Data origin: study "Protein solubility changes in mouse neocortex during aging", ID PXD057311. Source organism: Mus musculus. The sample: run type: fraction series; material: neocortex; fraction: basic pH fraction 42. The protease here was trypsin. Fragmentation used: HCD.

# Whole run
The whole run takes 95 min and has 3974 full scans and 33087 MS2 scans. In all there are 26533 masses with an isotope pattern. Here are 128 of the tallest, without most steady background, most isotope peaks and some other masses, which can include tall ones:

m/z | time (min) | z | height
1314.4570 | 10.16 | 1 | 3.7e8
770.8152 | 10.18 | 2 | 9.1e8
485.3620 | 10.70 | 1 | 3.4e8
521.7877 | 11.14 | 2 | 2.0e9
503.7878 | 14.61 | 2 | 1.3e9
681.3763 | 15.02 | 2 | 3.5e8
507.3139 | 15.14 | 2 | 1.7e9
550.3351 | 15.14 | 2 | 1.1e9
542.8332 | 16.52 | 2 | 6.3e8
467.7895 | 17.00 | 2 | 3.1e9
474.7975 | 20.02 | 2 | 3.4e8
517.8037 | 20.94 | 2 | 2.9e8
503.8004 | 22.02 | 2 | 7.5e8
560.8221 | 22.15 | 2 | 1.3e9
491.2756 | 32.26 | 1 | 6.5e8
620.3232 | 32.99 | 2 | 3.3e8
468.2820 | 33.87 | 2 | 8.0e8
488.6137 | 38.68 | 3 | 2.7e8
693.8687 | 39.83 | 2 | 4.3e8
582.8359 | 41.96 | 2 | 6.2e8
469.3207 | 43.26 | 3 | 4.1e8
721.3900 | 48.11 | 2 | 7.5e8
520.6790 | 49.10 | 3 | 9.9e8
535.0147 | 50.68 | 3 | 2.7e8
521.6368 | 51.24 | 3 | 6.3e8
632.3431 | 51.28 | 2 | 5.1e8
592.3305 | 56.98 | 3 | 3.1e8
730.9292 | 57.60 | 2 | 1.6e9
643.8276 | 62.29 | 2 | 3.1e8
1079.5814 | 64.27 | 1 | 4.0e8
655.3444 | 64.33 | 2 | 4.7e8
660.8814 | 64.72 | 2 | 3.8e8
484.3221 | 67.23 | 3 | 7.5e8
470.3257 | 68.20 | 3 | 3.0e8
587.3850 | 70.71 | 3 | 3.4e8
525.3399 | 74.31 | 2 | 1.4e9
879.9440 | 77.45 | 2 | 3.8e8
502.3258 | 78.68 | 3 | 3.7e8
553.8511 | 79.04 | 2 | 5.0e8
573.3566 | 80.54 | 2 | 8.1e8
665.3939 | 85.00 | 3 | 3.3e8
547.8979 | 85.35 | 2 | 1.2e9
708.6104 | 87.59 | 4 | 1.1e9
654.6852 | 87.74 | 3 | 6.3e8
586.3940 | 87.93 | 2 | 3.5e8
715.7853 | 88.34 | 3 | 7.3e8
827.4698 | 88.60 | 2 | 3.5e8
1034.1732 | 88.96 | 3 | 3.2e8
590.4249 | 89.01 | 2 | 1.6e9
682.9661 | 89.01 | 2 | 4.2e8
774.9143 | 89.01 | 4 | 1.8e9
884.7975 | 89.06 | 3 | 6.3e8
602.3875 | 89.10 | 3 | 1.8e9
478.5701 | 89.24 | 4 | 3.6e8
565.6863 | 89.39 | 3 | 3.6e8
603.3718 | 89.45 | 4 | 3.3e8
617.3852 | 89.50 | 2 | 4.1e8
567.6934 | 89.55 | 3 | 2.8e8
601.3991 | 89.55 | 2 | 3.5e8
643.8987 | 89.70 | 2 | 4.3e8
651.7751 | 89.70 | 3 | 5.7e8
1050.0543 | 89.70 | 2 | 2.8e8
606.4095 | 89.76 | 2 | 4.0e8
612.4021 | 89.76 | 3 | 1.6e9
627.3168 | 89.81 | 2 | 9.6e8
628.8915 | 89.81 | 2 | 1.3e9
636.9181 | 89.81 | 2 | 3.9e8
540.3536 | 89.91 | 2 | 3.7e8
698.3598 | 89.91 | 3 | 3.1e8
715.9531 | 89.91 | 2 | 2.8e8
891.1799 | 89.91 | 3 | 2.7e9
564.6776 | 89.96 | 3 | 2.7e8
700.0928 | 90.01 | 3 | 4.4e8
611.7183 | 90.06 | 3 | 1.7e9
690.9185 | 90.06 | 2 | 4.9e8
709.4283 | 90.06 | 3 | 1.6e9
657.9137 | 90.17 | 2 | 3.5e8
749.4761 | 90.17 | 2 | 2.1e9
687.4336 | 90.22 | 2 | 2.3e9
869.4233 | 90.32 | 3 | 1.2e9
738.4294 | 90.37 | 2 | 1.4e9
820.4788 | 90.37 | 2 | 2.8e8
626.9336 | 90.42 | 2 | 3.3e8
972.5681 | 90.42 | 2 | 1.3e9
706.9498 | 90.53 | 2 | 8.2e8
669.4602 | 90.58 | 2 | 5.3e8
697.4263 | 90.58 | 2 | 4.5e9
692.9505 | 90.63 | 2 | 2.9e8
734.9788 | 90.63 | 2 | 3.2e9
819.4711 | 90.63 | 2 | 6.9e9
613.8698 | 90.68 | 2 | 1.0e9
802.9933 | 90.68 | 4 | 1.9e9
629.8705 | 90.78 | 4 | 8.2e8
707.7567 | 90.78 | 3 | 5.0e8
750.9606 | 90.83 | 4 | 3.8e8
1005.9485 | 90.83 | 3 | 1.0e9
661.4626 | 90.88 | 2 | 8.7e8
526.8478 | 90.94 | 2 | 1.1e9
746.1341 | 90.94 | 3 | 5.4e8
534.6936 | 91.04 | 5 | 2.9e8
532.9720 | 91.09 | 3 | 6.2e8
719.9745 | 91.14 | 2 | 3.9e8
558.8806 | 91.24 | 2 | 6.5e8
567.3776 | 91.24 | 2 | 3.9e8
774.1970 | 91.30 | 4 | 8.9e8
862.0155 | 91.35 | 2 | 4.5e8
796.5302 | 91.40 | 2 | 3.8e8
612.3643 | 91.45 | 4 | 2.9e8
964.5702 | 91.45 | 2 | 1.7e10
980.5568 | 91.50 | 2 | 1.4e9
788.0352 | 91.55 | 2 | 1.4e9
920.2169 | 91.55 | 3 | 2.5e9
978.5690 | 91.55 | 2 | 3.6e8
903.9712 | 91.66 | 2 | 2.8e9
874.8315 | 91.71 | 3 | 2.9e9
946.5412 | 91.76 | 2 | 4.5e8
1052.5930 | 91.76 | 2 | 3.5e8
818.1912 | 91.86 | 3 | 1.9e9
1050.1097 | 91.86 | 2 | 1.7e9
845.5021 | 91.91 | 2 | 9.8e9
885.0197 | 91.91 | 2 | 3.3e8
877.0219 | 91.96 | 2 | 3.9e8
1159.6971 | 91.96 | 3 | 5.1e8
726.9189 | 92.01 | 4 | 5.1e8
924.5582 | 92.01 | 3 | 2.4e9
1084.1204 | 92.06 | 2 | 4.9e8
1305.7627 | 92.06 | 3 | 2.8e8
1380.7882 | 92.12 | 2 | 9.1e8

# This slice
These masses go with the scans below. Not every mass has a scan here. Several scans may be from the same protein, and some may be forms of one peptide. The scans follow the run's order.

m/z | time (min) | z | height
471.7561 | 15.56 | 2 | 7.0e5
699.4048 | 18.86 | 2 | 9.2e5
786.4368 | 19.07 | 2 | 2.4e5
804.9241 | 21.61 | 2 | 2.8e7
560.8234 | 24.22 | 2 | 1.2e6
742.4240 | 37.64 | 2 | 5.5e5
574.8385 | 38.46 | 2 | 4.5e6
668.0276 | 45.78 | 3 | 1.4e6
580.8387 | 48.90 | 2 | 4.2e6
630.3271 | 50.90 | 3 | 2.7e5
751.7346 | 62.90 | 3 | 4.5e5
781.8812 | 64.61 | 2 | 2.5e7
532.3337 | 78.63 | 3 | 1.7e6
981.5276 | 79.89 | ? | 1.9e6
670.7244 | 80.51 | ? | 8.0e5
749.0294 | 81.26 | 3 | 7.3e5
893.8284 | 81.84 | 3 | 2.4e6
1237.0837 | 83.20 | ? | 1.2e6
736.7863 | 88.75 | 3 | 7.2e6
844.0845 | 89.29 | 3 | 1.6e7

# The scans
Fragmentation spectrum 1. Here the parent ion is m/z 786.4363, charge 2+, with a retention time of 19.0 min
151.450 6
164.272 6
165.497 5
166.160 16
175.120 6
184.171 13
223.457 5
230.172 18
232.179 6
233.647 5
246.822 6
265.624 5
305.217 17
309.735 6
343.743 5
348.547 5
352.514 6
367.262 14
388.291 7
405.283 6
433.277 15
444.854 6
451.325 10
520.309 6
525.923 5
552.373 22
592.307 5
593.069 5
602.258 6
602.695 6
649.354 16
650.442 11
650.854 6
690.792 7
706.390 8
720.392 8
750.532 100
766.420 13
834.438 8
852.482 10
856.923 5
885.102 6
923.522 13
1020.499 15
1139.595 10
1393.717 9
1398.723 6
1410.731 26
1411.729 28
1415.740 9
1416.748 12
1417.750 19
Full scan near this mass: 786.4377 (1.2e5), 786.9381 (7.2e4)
What it could be: {"[TMTpro]-QSEANADTK[TMTpro]": "firm, 99%"}
From: Sodium leak channel NALCN (Nalcn, Q8BXR5)
Matched peaks:
mz,ion
305.217,cleaved tag
405.283,a1
433.277,b1
451.325,y1
520.309,b2
552.373,y2
649.354,b3
720.392,b4
834.438,b5
852.482,y5
923.522,y6
1020.499,b7
1139.595,y8

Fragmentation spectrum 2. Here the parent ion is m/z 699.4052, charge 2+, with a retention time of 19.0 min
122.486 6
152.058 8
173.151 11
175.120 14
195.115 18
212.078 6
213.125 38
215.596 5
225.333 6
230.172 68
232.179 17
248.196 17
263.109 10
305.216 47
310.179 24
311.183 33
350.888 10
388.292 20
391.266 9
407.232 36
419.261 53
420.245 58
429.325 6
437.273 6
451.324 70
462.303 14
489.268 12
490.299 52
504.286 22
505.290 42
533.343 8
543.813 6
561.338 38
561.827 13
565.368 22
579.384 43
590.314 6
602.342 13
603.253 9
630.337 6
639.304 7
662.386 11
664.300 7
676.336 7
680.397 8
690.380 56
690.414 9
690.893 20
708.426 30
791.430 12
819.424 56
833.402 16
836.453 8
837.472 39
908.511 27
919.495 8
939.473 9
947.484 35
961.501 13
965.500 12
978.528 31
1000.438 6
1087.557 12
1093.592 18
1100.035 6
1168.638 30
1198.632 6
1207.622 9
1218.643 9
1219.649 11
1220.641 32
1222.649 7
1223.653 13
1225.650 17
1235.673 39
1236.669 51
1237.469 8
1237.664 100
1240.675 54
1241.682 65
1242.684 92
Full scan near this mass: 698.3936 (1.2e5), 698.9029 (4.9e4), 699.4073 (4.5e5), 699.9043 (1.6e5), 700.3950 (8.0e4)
What it could be: {"[TMTpro]-NAAEEQK[TMTpro]": "firm, 99%"}
From: PRKR-interacting protein 1 (Prkrip1, Q9CWV6)
Matched peaks:
mz,ion
305.216,cleaved tag
391.266,a1
419.261,b1
451.324,y1
462.303,a2
490.299,b2
533.343,a3
561.338,b3
579.384,y2
662.386,a4
690.380,b4
690.414,y3-H2O
690.893,precursor-NH3^2
708.426,y3
791.430,a5
819.424,b5
837.472,y4
908.511,y5
919.495,a6
947.484,b6

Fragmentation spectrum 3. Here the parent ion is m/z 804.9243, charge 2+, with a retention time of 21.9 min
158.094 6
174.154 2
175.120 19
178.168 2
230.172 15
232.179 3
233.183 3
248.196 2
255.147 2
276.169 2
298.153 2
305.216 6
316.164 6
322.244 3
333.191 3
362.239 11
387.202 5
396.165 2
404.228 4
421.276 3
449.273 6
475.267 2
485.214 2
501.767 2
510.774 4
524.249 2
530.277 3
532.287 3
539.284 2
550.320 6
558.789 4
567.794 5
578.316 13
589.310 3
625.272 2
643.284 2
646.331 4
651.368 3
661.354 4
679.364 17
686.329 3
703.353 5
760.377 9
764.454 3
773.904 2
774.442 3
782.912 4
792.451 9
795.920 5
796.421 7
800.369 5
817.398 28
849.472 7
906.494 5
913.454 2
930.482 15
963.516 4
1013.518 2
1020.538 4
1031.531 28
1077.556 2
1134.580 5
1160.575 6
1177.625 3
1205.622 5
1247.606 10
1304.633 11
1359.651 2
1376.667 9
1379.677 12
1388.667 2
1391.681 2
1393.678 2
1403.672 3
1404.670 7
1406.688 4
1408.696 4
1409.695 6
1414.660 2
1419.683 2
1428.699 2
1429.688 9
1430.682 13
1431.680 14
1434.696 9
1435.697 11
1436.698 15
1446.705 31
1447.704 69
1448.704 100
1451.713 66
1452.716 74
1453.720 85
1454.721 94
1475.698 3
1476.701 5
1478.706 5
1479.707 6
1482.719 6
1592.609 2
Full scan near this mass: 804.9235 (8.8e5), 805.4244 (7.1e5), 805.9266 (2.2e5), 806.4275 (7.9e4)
What it could be: {"[TMTpro]-GSETLGGGGGGAAGTR": "firm, 99%"}
From: Sodium- and chloride-dependent GABA transporter 3 (Slc6a11, P31650)
Matched peaks:
mz,ion
158.094,y1-NH3
175.120,y1
276.169,y2
305.216,cleaved tag
316.164,y3-NH3
333.191,y3
362.239,b1
387.202,y4-NH3
404.228,y4
421.276,a2
449.273,b2
475.267,y5
532.287,y6
550.320,a3
578.316,b3
589.310,y7
646.331,y8
651.368,a4
661.354,b4-H2O
679.364,b4
686.329,y9-NH3
703.353,y9
760.377,y10
764.454,a5
774.442,b5-H2O
792.451,b5
795.920,precursor-H2O^2
796.421,precursor-H2O^2 13C
800.369,y11-NH3
817.398,y11
849.472,b6
906.494,b7
913.454,y12-NH3
930.482,y12
963.516,b8
1013.518,y13-H2O
1020.538,b9
1031.531,y13
1077.556,b10
1134.580,b11
1160.575,y14
1177.625,a12
1205.622,b12
1247.606,y15

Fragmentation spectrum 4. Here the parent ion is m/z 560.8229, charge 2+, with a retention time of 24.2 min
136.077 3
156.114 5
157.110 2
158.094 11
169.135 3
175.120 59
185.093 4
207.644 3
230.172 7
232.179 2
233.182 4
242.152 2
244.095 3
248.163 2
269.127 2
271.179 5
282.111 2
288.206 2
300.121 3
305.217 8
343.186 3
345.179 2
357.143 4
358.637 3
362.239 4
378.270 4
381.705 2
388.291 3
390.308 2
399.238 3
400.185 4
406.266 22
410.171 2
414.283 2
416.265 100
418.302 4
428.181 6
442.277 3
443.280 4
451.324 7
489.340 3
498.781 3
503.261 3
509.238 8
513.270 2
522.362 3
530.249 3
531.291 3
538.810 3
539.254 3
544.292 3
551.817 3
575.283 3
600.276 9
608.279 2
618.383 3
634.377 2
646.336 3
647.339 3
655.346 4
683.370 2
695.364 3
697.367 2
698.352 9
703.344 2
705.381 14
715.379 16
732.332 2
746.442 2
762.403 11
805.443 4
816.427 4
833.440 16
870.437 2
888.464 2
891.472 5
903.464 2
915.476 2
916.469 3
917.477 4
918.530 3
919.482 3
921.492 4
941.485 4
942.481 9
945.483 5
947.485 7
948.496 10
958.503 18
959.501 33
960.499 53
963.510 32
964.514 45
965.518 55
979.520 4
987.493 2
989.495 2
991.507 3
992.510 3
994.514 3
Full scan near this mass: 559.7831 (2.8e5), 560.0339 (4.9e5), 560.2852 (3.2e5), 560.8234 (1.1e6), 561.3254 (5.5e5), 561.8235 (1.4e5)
What it could be: {"[TMTpro]-TPSDGALR": "firm, 99%"}
From: Mitogen-activated protein kinase kinase kinase 10 (Map3k10, Q66L42)
Matched peaks:
mz,ion
157.110,y1-H2O
158.094,y1-NH3
175.120,y1
242.152,internal-GAL
244.095,internal-DGA
271.179,y2-NH3
282.111,internal-PSD-H2O
288.206,y2
300.121,internal-PSD
305.217,cleaved tag
357.143,internal-PSDG
378.270,a1
399.238,y4-NH3
406.266,b1
416.265,y4
428.181,internal-PSDGA
531.291,y5
551.817,precursor-H2O^2
697.367,y7-H2O
698.352,y7-NH3
705.381,b4
715.379,y7
762.403,b5
805.443,a6
833.440,b6

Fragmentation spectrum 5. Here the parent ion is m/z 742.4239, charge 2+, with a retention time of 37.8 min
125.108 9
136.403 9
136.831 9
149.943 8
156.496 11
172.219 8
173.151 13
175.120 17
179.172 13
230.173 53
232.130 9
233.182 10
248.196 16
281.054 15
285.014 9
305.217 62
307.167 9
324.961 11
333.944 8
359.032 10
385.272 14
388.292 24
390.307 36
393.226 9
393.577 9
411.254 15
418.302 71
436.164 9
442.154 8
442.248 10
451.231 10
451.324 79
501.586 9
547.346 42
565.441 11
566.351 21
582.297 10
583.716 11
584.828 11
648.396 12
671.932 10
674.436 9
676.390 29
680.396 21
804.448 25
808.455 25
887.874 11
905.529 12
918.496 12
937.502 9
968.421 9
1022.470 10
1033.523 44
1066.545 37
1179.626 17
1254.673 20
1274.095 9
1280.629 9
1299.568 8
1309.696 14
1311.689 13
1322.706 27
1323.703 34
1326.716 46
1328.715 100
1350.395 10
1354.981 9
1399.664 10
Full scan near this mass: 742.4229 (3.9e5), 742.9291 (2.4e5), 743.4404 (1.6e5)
What it could be: {"[TMTpro]-IEEQNDK[TMTpro]": "firm, 99%"}
From: FK506-binding protein 15 (Fkbp15, Q6P9Q6)
Matched peaks:
mz,ion
305.217,cleaved tag
390.307,a1
418.302,b1
451.324,y1
547.346,b2
566.351,y2
648.396,a3
676.390,b3
680.396,y3
804.448,b4
808.455,y4
918.496,b5
937.502,y5
1033.523,b6
1066.545,y6

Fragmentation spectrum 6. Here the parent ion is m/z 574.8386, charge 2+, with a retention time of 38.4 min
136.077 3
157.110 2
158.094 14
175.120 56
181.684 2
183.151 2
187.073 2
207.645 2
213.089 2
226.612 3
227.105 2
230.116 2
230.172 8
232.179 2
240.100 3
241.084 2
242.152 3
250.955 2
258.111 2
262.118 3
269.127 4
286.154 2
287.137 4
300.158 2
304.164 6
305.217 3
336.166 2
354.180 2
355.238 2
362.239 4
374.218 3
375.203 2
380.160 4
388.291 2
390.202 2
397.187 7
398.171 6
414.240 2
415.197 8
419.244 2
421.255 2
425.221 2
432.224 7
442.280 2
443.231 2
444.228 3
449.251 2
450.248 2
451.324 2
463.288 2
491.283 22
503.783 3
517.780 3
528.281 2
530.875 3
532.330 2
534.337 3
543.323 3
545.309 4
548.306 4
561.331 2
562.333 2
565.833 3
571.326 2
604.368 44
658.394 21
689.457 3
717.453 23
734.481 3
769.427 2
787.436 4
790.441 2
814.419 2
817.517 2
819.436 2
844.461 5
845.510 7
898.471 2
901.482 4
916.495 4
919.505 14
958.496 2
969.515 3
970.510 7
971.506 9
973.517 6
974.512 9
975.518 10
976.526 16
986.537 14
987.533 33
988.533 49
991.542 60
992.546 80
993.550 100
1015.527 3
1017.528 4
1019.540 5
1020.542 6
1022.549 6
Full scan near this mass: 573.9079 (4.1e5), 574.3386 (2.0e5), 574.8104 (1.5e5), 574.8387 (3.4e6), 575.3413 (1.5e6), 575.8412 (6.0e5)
What it could be: {"[TMTpro]-GELLQER": "tentative, 50%", "[TMTpro]-GELIQER": "tentative, 50%"}
Leucine and isoleucine cannot be told apart here.
From: Phosphatidate phosphatase LPIN2 (Lpin2, Q99PI5) (or a close relative)
Matched peaks (best match):
mz,ion
157.110,y1-H2O
158.094,y1-NH3
175.120,y1
286.154,y2-H2O
287.137,y2-NH3
304.164,y2
305.217,cleaved tag
355.238,internal-LLQ
362.239,b1
415.197,y3-NH3
432.224,y3
463.288,a2
491.283,b2
528.281,y4-NH3
545.309,y4
565.833,precursor-H2O^2
604.368,b3
658.394,y5
689.457,a4
717.453,b4
769.427,y6-H2O
787.436,y6
817.517,a5
845.510,b5

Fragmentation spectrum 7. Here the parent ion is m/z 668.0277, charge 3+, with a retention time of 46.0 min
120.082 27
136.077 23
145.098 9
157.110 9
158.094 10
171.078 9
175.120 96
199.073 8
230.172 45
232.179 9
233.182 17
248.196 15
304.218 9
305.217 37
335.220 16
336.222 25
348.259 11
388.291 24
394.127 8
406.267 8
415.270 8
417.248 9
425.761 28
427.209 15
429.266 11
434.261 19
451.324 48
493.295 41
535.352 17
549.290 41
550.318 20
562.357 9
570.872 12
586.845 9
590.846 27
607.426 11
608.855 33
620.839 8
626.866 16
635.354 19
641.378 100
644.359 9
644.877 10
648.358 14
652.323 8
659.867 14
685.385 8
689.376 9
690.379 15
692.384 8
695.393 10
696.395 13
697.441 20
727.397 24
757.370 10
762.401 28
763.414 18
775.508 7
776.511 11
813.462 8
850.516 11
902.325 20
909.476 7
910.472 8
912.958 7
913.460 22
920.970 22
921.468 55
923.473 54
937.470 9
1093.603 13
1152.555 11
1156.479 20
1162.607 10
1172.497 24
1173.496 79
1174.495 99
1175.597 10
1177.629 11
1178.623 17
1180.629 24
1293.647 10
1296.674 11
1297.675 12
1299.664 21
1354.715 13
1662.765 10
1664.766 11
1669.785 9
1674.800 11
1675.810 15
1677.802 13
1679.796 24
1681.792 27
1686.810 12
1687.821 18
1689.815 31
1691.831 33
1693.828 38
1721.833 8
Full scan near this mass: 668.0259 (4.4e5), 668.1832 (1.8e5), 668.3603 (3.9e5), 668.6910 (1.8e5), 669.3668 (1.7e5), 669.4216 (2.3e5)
What it could be: {"[TMTpro]-EDVNFQDNEK[TMTpro]R": "firm, 99%"}
From: Serine/threonine-protein phosphatase 6 regulatory ankyrin repeat subunit A (Ankrd28, Q505D1)
Matched peaks:
mz,ion
120.082,immonium F
157.110,y1-H2O
158.094,y1-NH3
175.120,y1
304.218,y2^2
305.217,cleaved tag
406.267,a1
417.248,y4-NH3^2
425.761,y4^2
434.261,b1
549.290,b2
607.426,y2
620.839,y7^2
648.358,b3
727.397,y9^2
762.401,b4
850.516,y4
909.476,b5
910.472,b5 13C
1093.603,y6
1152.555,b7
1354.715,y8

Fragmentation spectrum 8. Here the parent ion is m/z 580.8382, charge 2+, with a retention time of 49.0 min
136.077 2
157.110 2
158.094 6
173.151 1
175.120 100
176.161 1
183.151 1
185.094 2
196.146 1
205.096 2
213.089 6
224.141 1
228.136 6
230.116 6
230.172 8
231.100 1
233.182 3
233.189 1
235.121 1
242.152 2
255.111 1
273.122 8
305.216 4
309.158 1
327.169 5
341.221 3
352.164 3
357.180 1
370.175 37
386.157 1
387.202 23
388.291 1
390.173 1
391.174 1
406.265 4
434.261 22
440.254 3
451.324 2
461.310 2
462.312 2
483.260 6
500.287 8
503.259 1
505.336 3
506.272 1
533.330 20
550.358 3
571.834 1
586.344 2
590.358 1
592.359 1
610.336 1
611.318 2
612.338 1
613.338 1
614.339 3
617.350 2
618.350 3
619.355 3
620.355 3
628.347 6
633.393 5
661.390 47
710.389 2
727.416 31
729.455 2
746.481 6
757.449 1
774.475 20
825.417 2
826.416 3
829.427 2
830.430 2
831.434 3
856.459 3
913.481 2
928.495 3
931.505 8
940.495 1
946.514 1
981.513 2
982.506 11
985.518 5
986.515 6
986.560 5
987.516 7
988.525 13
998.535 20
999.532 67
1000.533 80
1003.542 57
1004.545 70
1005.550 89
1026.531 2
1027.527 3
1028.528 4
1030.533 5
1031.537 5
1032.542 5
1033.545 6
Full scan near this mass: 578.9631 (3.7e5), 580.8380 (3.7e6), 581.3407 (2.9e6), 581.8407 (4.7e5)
What it could be: {"[TMTpro]-EVQLPDR": "firm, 99%"}
From: Insulin-degrading enzyme (Ide, Q9JHR7)
Matched peaks:
mz,ion
157.110,y1-H2O
158.094,y1-NH3
175.120,y1
273.122,y2-NH3
305.216,cleaved tag
341.221,internal-VQL
370.175,y3-NH3
387.202,y3
406.265,a1
434.261,b1
483.260,y4-NH3
500.287,y4
505.336,a2
533.330,b2
571.834,precursor-H2O^2
610.336,y5-H2O
611.318,y5-NH3
628.347,y5
633.393,a3
661.390,b3
710.389,y6-NH3
727.416,y6
746.481,a4
757.449,b4-NH3
774.475,b4
986.560,b6

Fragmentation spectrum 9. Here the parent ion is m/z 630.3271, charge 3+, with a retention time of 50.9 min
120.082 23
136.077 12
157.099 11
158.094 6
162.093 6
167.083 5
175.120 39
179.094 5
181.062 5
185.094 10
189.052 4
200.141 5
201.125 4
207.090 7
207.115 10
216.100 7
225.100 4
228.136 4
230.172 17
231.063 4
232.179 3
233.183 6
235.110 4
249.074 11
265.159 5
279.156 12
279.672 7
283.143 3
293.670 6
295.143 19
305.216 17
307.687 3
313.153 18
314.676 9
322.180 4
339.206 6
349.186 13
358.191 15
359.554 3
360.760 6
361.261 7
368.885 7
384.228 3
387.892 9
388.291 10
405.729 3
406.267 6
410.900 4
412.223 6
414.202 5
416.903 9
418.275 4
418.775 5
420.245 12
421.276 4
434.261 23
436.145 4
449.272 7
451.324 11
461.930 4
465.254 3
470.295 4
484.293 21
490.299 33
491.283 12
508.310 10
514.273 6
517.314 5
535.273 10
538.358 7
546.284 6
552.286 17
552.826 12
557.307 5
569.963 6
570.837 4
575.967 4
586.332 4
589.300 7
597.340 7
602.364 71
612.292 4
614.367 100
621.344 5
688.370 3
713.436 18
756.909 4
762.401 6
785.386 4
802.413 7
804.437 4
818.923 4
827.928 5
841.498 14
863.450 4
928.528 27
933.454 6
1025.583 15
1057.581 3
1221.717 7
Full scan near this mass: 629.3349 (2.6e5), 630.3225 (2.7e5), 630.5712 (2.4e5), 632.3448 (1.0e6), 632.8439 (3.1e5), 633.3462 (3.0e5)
What it could be: {"[TMTpro]-DHASIQMNVAEVDR": "firm, 99%"}
From: Small ribosomal subunit protein eS21 (Rps21, Q9CQR2)
Matched peaks:
mz,ion
158.094,y1-NH3
175.120,y1
279.156,b2^2
305.216,cleaved tag
314.676,b3^2
349.186,b4-H2O^2
358.191,b4^2
405.729,b5-H2O^2
420.245,b1
557.307,b2
589.300,y5
688.370,y6
785.386,y7-NH3
802.413,y7
933.454,y8

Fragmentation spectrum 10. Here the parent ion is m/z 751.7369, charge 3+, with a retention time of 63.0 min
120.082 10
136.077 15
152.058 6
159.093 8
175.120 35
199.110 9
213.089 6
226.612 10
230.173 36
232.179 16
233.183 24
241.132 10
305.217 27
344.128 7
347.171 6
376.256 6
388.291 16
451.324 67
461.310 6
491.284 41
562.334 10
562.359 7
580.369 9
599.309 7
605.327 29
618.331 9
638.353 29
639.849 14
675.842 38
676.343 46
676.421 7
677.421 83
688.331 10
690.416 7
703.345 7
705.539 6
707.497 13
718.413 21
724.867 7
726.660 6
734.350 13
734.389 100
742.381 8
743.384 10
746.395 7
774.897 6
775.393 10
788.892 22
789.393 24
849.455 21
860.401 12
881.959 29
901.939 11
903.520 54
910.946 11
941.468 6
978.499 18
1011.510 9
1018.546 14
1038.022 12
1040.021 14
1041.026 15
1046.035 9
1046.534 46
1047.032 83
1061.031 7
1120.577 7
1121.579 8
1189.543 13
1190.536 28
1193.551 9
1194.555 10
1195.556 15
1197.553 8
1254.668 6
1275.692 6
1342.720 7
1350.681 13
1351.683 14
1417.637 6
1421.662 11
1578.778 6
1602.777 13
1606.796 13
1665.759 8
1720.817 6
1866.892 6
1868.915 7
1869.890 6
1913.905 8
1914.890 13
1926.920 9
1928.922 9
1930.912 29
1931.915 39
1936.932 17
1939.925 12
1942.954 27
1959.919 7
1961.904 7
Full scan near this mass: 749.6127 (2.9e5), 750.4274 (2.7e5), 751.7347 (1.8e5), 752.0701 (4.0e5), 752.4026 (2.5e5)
What it could be: {"[TMTpro]-ADNLMETRDPEPEK[TMTpro]": "firm, 99%"}
From: Trimethylguanosine synthase (Tgs1, Q923W1)
Matched peaks:
mz,ion
305.217,cleaved tag
376.256,b1
451.324,y1
491.284,b2
562.359,y2-H2O
580.369,y2
605.327,b3
618.331,b8^2
638.353,y8^2
675.842,b9^2
676.343,b9^2 13C
677.421,y3
690.416,a4
718.413,b4
788.892,b11^2
789.393,b11^2 13C
849.455,b5
881.959,y12^2
901.939,b13^2
903.520,y5
978.499,b6
1018.546,y6
1275.692,y8
1350.681,b9
1351.683,b9 13C

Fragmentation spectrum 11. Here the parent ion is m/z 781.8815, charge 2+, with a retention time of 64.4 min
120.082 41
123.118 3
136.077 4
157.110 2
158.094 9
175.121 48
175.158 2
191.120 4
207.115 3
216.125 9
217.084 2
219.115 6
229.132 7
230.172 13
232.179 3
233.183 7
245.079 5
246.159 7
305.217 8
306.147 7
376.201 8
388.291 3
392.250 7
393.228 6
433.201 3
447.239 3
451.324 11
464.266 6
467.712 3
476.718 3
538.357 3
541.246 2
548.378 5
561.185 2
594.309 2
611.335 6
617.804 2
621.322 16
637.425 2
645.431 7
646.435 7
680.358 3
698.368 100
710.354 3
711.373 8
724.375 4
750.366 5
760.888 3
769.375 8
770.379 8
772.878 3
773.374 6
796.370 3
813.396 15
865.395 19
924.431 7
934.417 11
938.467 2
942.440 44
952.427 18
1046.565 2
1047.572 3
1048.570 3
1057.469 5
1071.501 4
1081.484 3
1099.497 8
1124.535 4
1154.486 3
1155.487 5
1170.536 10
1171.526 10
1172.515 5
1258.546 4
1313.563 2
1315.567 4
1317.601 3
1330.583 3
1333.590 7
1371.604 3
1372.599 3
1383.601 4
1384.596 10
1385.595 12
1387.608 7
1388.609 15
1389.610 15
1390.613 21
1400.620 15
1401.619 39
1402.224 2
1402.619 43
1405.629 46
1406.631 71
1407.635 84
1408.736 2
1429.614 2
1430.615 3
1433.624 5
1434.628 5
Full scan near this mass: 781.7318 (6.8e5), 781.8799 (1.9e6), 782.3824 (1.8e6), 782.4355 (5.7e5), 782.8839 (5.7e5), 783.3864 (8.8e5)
What it could be: {"[TMTpro]-SNDEDSFAFAR": "firm, 99%"}
From: Cystathionine beta-synthase (Cbs, Q91WT9)
Matched peaks:
mz,ion
120.082,immonium F
157.110,y1-H2O
158.094,y1-NH3
175.121,y1
191.120,internal-FA-CO
217.084,internal-DE-CO
219.115,internal-FA
229.132,y2-NH3
245.079,internal-DE
246.159,y2
305.217,cleaved tag
306.147,internal-SFA
376.201,y3-NH3
392.250,b1
393.228,y3
447.239,y4-NH3
464.266,y4
594.309,y5-NH3
611.335,y5
621.322,b3
680.358,y6-H2O
698.368,y6
750.366,b4
772.878,precursor-H2O^2
773.374,precursor-NH3^2
796.370,y7-NH3
813.396,y7
865.395,b5
924.431,y8-H2O
934.417,b6-H2O
942.440,y8
952.427,b6
1057.469,y9
1071.501,a7
1081.484,b7-H2O
1099.497,b7
1154.486,y10-NH3
1155.487,y10-NH3 13C
1170.536,b8
1317.601,b9
1371.604,b10-NH3
1372.599,b10-NH3 13C

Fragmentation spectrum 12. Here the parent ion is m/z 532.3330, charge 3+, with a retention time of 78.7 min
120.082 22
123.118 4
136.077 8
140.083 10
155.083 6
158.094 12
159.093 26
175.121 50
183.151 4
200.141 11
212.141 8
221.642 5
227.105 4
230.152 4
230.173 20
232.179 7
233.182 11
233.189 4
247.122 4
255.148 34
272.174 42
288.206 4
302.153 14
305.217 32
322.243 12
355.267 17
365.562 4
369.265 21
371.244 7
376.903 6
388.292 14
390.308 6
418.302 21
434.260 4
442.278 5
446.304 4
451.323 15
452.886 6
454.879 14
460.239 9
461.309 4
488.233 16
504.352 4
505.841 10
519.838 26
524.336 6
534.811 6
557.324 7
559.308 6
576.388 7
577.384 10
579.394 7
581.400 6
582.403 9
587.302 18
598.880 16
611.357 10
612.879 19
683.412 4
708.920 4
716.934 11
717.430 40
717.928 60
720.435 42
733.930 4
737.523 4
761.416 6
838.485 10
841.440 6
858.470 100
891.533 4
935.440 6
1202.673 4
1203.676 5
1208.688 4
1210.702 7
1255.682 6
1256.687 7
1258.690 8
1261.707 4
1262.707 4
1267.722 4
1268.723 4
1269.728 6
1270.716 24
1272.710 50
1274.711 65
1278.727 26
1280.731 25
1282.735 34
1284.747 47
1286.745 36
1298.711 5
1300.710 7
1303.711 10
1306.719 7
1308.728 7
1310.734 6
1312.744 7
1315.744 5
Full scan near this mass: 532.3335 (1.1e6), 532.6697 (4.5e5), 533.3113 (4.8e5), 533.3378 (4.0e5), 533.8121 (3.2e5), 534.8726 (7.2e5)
What it could be: {"[TMTpro]-K[TMTpro]PGFWVPR": "firm, 99%"}
From: Sodium leak channel NALCN (Nalcn, Q8BXR5)
Matched peaks:
mz,ion
120.082,immonium F
158.094,y1-NH3
159.093,immonium W
175.121,y1
255.148,y2-NH3
272.174,y2
302.153,internal-PGF
305.217,cleaved tag
369.265,b1^2
371.244,y3
446.304,b3^2
488.233,internal-PGFW
519.838,b4^2
557.324,y4
587.302,internal-PGFWV
612.879,b5^2
737.523,b1
761.416,y6
841.440,y7-NH3
858.470,y7

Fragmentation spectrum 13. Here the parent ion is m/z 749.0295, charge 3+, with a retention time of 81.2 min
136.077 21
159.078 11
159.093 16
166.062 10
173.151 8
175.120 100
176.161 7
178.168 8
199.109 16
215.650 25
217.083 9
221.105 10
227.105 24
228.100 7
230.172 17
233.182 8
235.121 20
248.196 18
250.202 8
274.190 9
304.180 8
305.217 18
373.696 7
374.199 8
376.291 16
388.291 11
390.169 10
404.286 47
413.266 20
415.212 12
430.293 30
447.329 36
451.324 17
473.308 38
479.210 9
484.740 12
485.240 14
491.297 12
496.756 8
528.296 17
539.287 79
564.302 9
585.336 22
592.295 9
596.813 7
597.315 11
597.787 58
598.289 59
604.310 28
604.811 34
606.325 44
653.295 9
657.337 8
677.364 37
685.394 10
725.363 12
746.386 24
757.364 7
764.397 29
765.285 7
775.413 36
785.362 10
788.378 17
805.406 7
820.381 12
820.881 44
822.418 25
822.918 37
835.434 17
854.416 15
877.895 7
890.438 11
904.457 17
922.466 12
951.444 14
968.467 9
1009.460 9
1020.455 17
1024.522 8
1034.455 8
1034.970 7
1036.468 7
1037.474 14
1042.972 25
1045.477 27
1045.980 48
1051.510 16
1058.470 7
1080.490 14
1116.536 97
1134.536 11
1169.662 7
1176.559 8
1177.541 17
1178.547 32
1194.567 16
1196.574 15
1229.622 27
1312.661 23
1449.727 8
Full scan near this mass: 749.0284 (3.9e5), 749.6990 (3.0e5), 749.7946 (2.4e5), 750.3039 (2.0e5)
What it could be: {"[TMTpro]-WDASASEPEYMEDVRR": "firm, 99%"}
From: Mitofusin-1 (Mfn1, Q811U4)
Matched peaks:
mz,ion
136.077,immonium Y
159.093,immonium W
175.120,y1
215.650,y3^2
305.217,cleaved tag
390.169,internal-PEY
413.266,y3-NH3
430.293,y3
484.740,y7^2
485.240,y7^2 13C
491.297,b1
528.296,y4-NH3
597.787,y9^2
598.289,y9^2 13C
606.325,b2
657.337,y5-NH3
677.364,b3
746.386,b4-H2O
764.397,b4
765.285,internal-PEYMED
788.378,y6-NH3
805.406,y6
820.381,y14^2
835.434,b5
877.895,y15^2
904.457,b6-H2O
922.466,b6
951.444,y7-NH3
968.467,y7
1051.510,b7
1080.490,y8-NH3
1176.559,y9-H2O
1177.541,y9-NH3
1194.567,y9

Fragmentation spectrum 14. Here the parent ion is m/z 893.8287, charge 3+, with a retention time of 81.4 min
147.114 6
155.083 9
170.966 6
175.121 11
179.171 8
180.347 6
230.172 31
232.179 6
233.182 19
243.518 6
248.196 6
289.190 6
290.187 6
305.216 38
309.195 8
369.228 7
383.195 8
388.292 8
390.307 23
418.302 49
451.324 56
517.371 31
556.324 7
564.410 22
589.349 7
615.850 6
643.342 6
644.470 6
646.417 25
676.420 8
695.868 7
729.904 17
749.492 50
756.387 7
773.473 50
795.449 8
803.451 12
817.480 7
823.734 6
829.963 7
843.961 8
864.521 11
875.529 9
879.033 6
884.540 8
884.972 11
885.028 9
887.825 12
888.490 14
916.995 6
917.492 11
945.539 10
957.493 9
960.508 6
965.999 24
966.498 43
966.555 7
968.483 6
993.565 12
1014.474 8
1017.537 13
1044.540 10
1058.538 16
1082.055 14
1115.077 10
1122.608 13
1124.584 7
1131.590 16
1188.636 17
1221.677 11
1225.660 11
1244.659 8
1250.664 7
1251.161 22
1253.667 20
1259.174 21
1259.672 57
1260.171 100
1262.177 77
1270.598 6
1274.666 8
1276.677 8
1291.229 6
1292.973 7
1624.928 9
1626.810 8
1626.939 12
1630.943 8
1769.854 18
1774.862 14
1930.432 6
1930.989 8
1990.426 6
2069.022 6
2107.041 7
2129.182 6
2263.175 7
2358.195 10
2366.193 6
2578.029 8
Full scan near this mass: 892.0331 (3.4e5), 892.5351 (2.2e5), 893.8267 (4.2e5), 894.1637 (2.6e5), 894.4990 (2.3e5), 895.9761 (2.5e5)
What it could be: {"[TMTpro]-IVENGQERVEVEEDGQLK[TMTpro]": "firm, 99%"}
From: DnaJ homolog subfamily B member 6 (Dnajb6, O54946)
Matched peaks:
mz,ion
305.216,cleaved tag
390.307,a1
418.302,b1
451.324,y1
517.371,b2
564.410,y2
615.850,b8^2
646.417,b3
729.904,b10^2
749.492,y4
803.451,y11^2
817.480,b5
843.961,b12^2
864.521,y5
887.825,precursor-H2O^3
945.539,b6
957.493,b14-NH3^2
960.508,y14^2
965.999,b14^2
966.498,b14^2 13C
993.565,y6
1017.537,y15^2
1058.538,b16^2
1082.055,y16^2
1115.077,b17^2
1122.608,y7
1131.590,y17^2
1221.677,y8
1930.989,b14

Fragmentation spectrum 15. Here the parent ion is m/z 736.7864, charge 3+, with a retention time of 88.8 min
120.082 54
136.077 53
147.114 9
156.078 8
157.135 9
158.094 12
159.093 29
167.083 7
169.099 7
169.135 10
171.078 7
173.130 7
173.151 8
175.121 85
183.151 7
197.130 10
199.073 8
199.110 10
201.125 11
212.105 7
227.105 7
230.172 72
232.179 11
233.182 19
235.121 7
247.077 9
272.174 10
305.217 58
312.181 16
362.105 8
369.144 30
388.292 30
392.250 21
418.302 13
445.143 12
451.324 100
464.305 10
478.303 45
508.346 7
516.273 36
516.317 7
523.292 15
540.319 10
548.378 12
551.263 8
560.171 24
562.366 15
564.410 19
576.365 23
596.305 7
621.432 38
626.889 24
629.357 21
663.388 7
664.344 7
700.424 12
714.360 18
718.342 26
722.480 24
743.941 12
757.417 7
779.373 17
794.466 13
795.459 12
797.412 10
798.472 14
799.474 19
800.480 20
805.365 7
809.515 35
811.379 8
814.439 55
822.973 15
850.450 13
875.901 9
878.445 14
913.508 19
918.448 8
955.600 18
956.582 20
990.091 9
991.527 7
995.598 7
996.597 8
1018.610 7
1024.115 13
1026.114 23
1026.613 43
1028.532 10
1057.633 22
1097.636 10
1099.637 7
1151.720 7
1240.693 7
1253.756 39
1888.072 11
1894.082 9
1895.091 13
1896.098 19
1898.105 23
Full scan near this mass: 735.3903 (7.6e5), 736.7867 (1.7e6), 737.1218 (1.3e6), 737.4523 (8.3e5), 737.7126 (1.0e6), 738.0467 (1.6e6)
What it could be: {"[TMTpro]-SMK[TMTpro]PVTFSTGIK[TMTpro]": "firm, 99%"}
From: CDK-activating kinase assembly factor MAT1 (Mnat1, P51949)
Matched peaks:
mz,ion
120.082,immonium F
305.217,cleaved tag
392.250,b1
451.324,y1
478.303,b3^2
523.292,b2
564.410,y2
576.365,b5^2
621.432,y3
626.889,b6^2
700.424,b7^2
722.480,y4
743.941,b8^2
794.466,b9^2
809.515,y5
822.973,b10^2
955.600,b3
956.582,y6
1057.633,y7
1151.720,b5
1253.756,y9

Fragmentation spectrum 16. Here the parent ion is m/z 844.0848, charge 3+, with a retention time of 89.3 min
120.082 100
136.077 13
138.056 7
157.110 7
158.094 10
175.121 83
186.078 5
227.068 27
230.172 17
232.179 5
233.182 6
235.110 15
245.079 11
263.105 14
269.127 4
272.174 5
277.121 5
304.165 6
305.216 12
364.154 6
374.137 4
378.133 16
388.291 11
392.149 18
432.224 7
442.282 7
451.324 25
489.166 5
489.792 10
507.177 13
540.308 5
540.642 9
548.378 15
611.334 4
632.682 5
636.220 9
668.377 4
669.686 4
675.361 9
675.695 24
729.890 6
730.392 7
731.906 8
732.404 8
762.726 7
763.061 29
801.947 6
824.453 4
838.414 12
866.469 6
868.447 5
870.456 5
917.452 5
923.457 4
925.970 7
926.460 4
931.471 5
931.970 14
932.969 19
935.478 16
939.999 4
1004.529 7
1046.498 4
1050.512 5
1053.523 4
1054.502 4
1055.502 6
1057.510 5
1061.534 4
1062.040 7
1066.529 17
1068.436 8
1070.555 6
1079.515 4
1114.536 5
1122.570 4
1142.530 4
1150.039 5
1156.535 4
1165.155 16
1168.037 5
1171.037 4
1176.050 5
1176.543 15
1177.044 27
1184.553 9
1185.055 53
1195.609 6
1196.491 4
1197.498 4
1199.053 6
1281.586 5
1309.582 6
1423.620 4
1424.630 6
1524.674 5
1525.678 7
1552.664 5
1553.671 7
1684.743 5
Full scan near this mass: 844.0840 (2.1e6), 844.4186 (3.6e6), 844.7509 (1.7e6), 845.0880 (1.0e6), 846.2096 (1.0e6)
What it could be: {"[Acetyl]-SDFDEFERQLNENK[TMTpro]QER": "firm, 99%"}
From: Splicing factor U2AF 65 kDa subunit (U2af2, P26369)
Matched peaks:
mz,ion
120.082,immonium F
157.110,y1-H2O
158.094,y1-NH3
175.121,y1
227.068,b2-H2O
245.079,b2
304.165,y2
305.216,cleaved tag
364.154,a3
374.137,b3-H2O
378.133,internal-DFD
392.149,b3
432.224,y3
489.166,b4-H2O
489.792,y5^2
507.177,b4
611.334,y7^2
636.220,b5
731.906,y9^2
732.404,y9^2 13C
762.726,y15^3
838.414,precursor-NH3^3
1061.534,y14-NH3^2
1062.040,y14-NH3^2 13C
1068.436,b8
1196.491,b9
1197.498,b9 13C
1281.586,a10
1309.582,b10
1423.620,b11
1424.630,b11 13C
1524.674,a12
1525.678,a12 13C
1552.664,b12
1553.671,b12 13C

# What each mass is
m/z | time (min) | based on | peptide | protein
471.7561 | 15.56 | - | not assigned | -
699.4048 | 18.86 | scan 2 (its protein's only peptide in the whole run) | [TMTpro]-NAAEEQK[TMTpro] | Prkrip1 (rests on one peptide)
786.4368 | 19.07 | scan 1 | [TMTpro]-QSEANADTK[TMTpro] | Nalcn
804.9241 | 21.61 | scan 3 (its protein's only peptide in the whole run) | [TMTpro]-GSETLGGGGGGAAGTR | Slc6a11 (rests on one peptide)
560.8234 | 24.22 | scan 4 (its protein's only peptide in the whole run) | [TMTpro]-TPSDGALR | Map3k10 (rests on one peptide)
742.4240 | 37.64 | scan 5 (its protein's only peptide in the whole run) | [TMTpro]-IEEQNDK[TMTpro] | Fkbp15 (rests on one peptide)
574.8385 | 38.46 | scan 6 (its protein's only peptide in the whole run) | [TMTpro]-GELLQER (I or L uncertain) | Lpin2 (or a close relative) (rests on one peptide)
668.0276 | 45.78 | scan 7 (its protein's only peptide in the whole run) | [TMTpro]-EDVNFQDNEK[TMTpro]R | Ankrd28 (rests on one peptide)
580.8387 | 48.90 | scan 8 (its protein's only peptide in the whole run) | [TMTpro]-EVQLPDR | Ide (rests on one peptide)
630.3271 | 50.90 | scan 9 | [TMTpro]-DHASIQMNVAEVDR | Rps21
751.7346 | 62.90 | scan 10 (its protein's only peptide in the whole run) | [TMTpro]-ADNLMETRDPEPEK[TMTpro] | Tgs1 (rests on one peptide)
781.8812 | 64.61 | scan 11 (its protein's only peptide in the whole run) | [TMTpro]-SNDEDSFAFAR | Cbs (rests on one peptide)
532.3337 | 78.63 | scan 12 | [TMTpro]-K[TMTpro]PGFWVPR | Nalcn
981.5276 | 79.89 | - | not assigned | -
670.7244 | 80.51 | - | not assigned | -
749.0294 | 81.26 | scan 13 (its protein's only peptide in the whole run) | [TMTpro]-WDASASEPEYMEDVRR | Mfn1 (rests on one peptide)
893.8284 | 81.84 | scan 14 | [TMTpro]-IVENGQERVEVEEDGQLK[TMTpro] | Dnajb6
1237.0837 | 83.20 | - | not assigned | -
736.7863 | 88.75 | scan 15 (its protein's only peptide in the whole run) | [TMTpro]-SMK[TMTpro]PVTFSTGIK[TMTpro] | Mnat1 (rests on one peptide)
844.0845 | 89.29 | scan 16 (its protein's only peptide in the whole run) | [Acetyl]-SDFDEFERQLNENK[TMTpro]QER | U2af2 (rests on one peptide)

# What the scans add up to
- Scans 1 and 12: 2 peptides of Sodium leak channel NALCN (Nalcn, Q8BXR5). These scans cover residues 616-624 and 1081-1088 of its 1738 residues.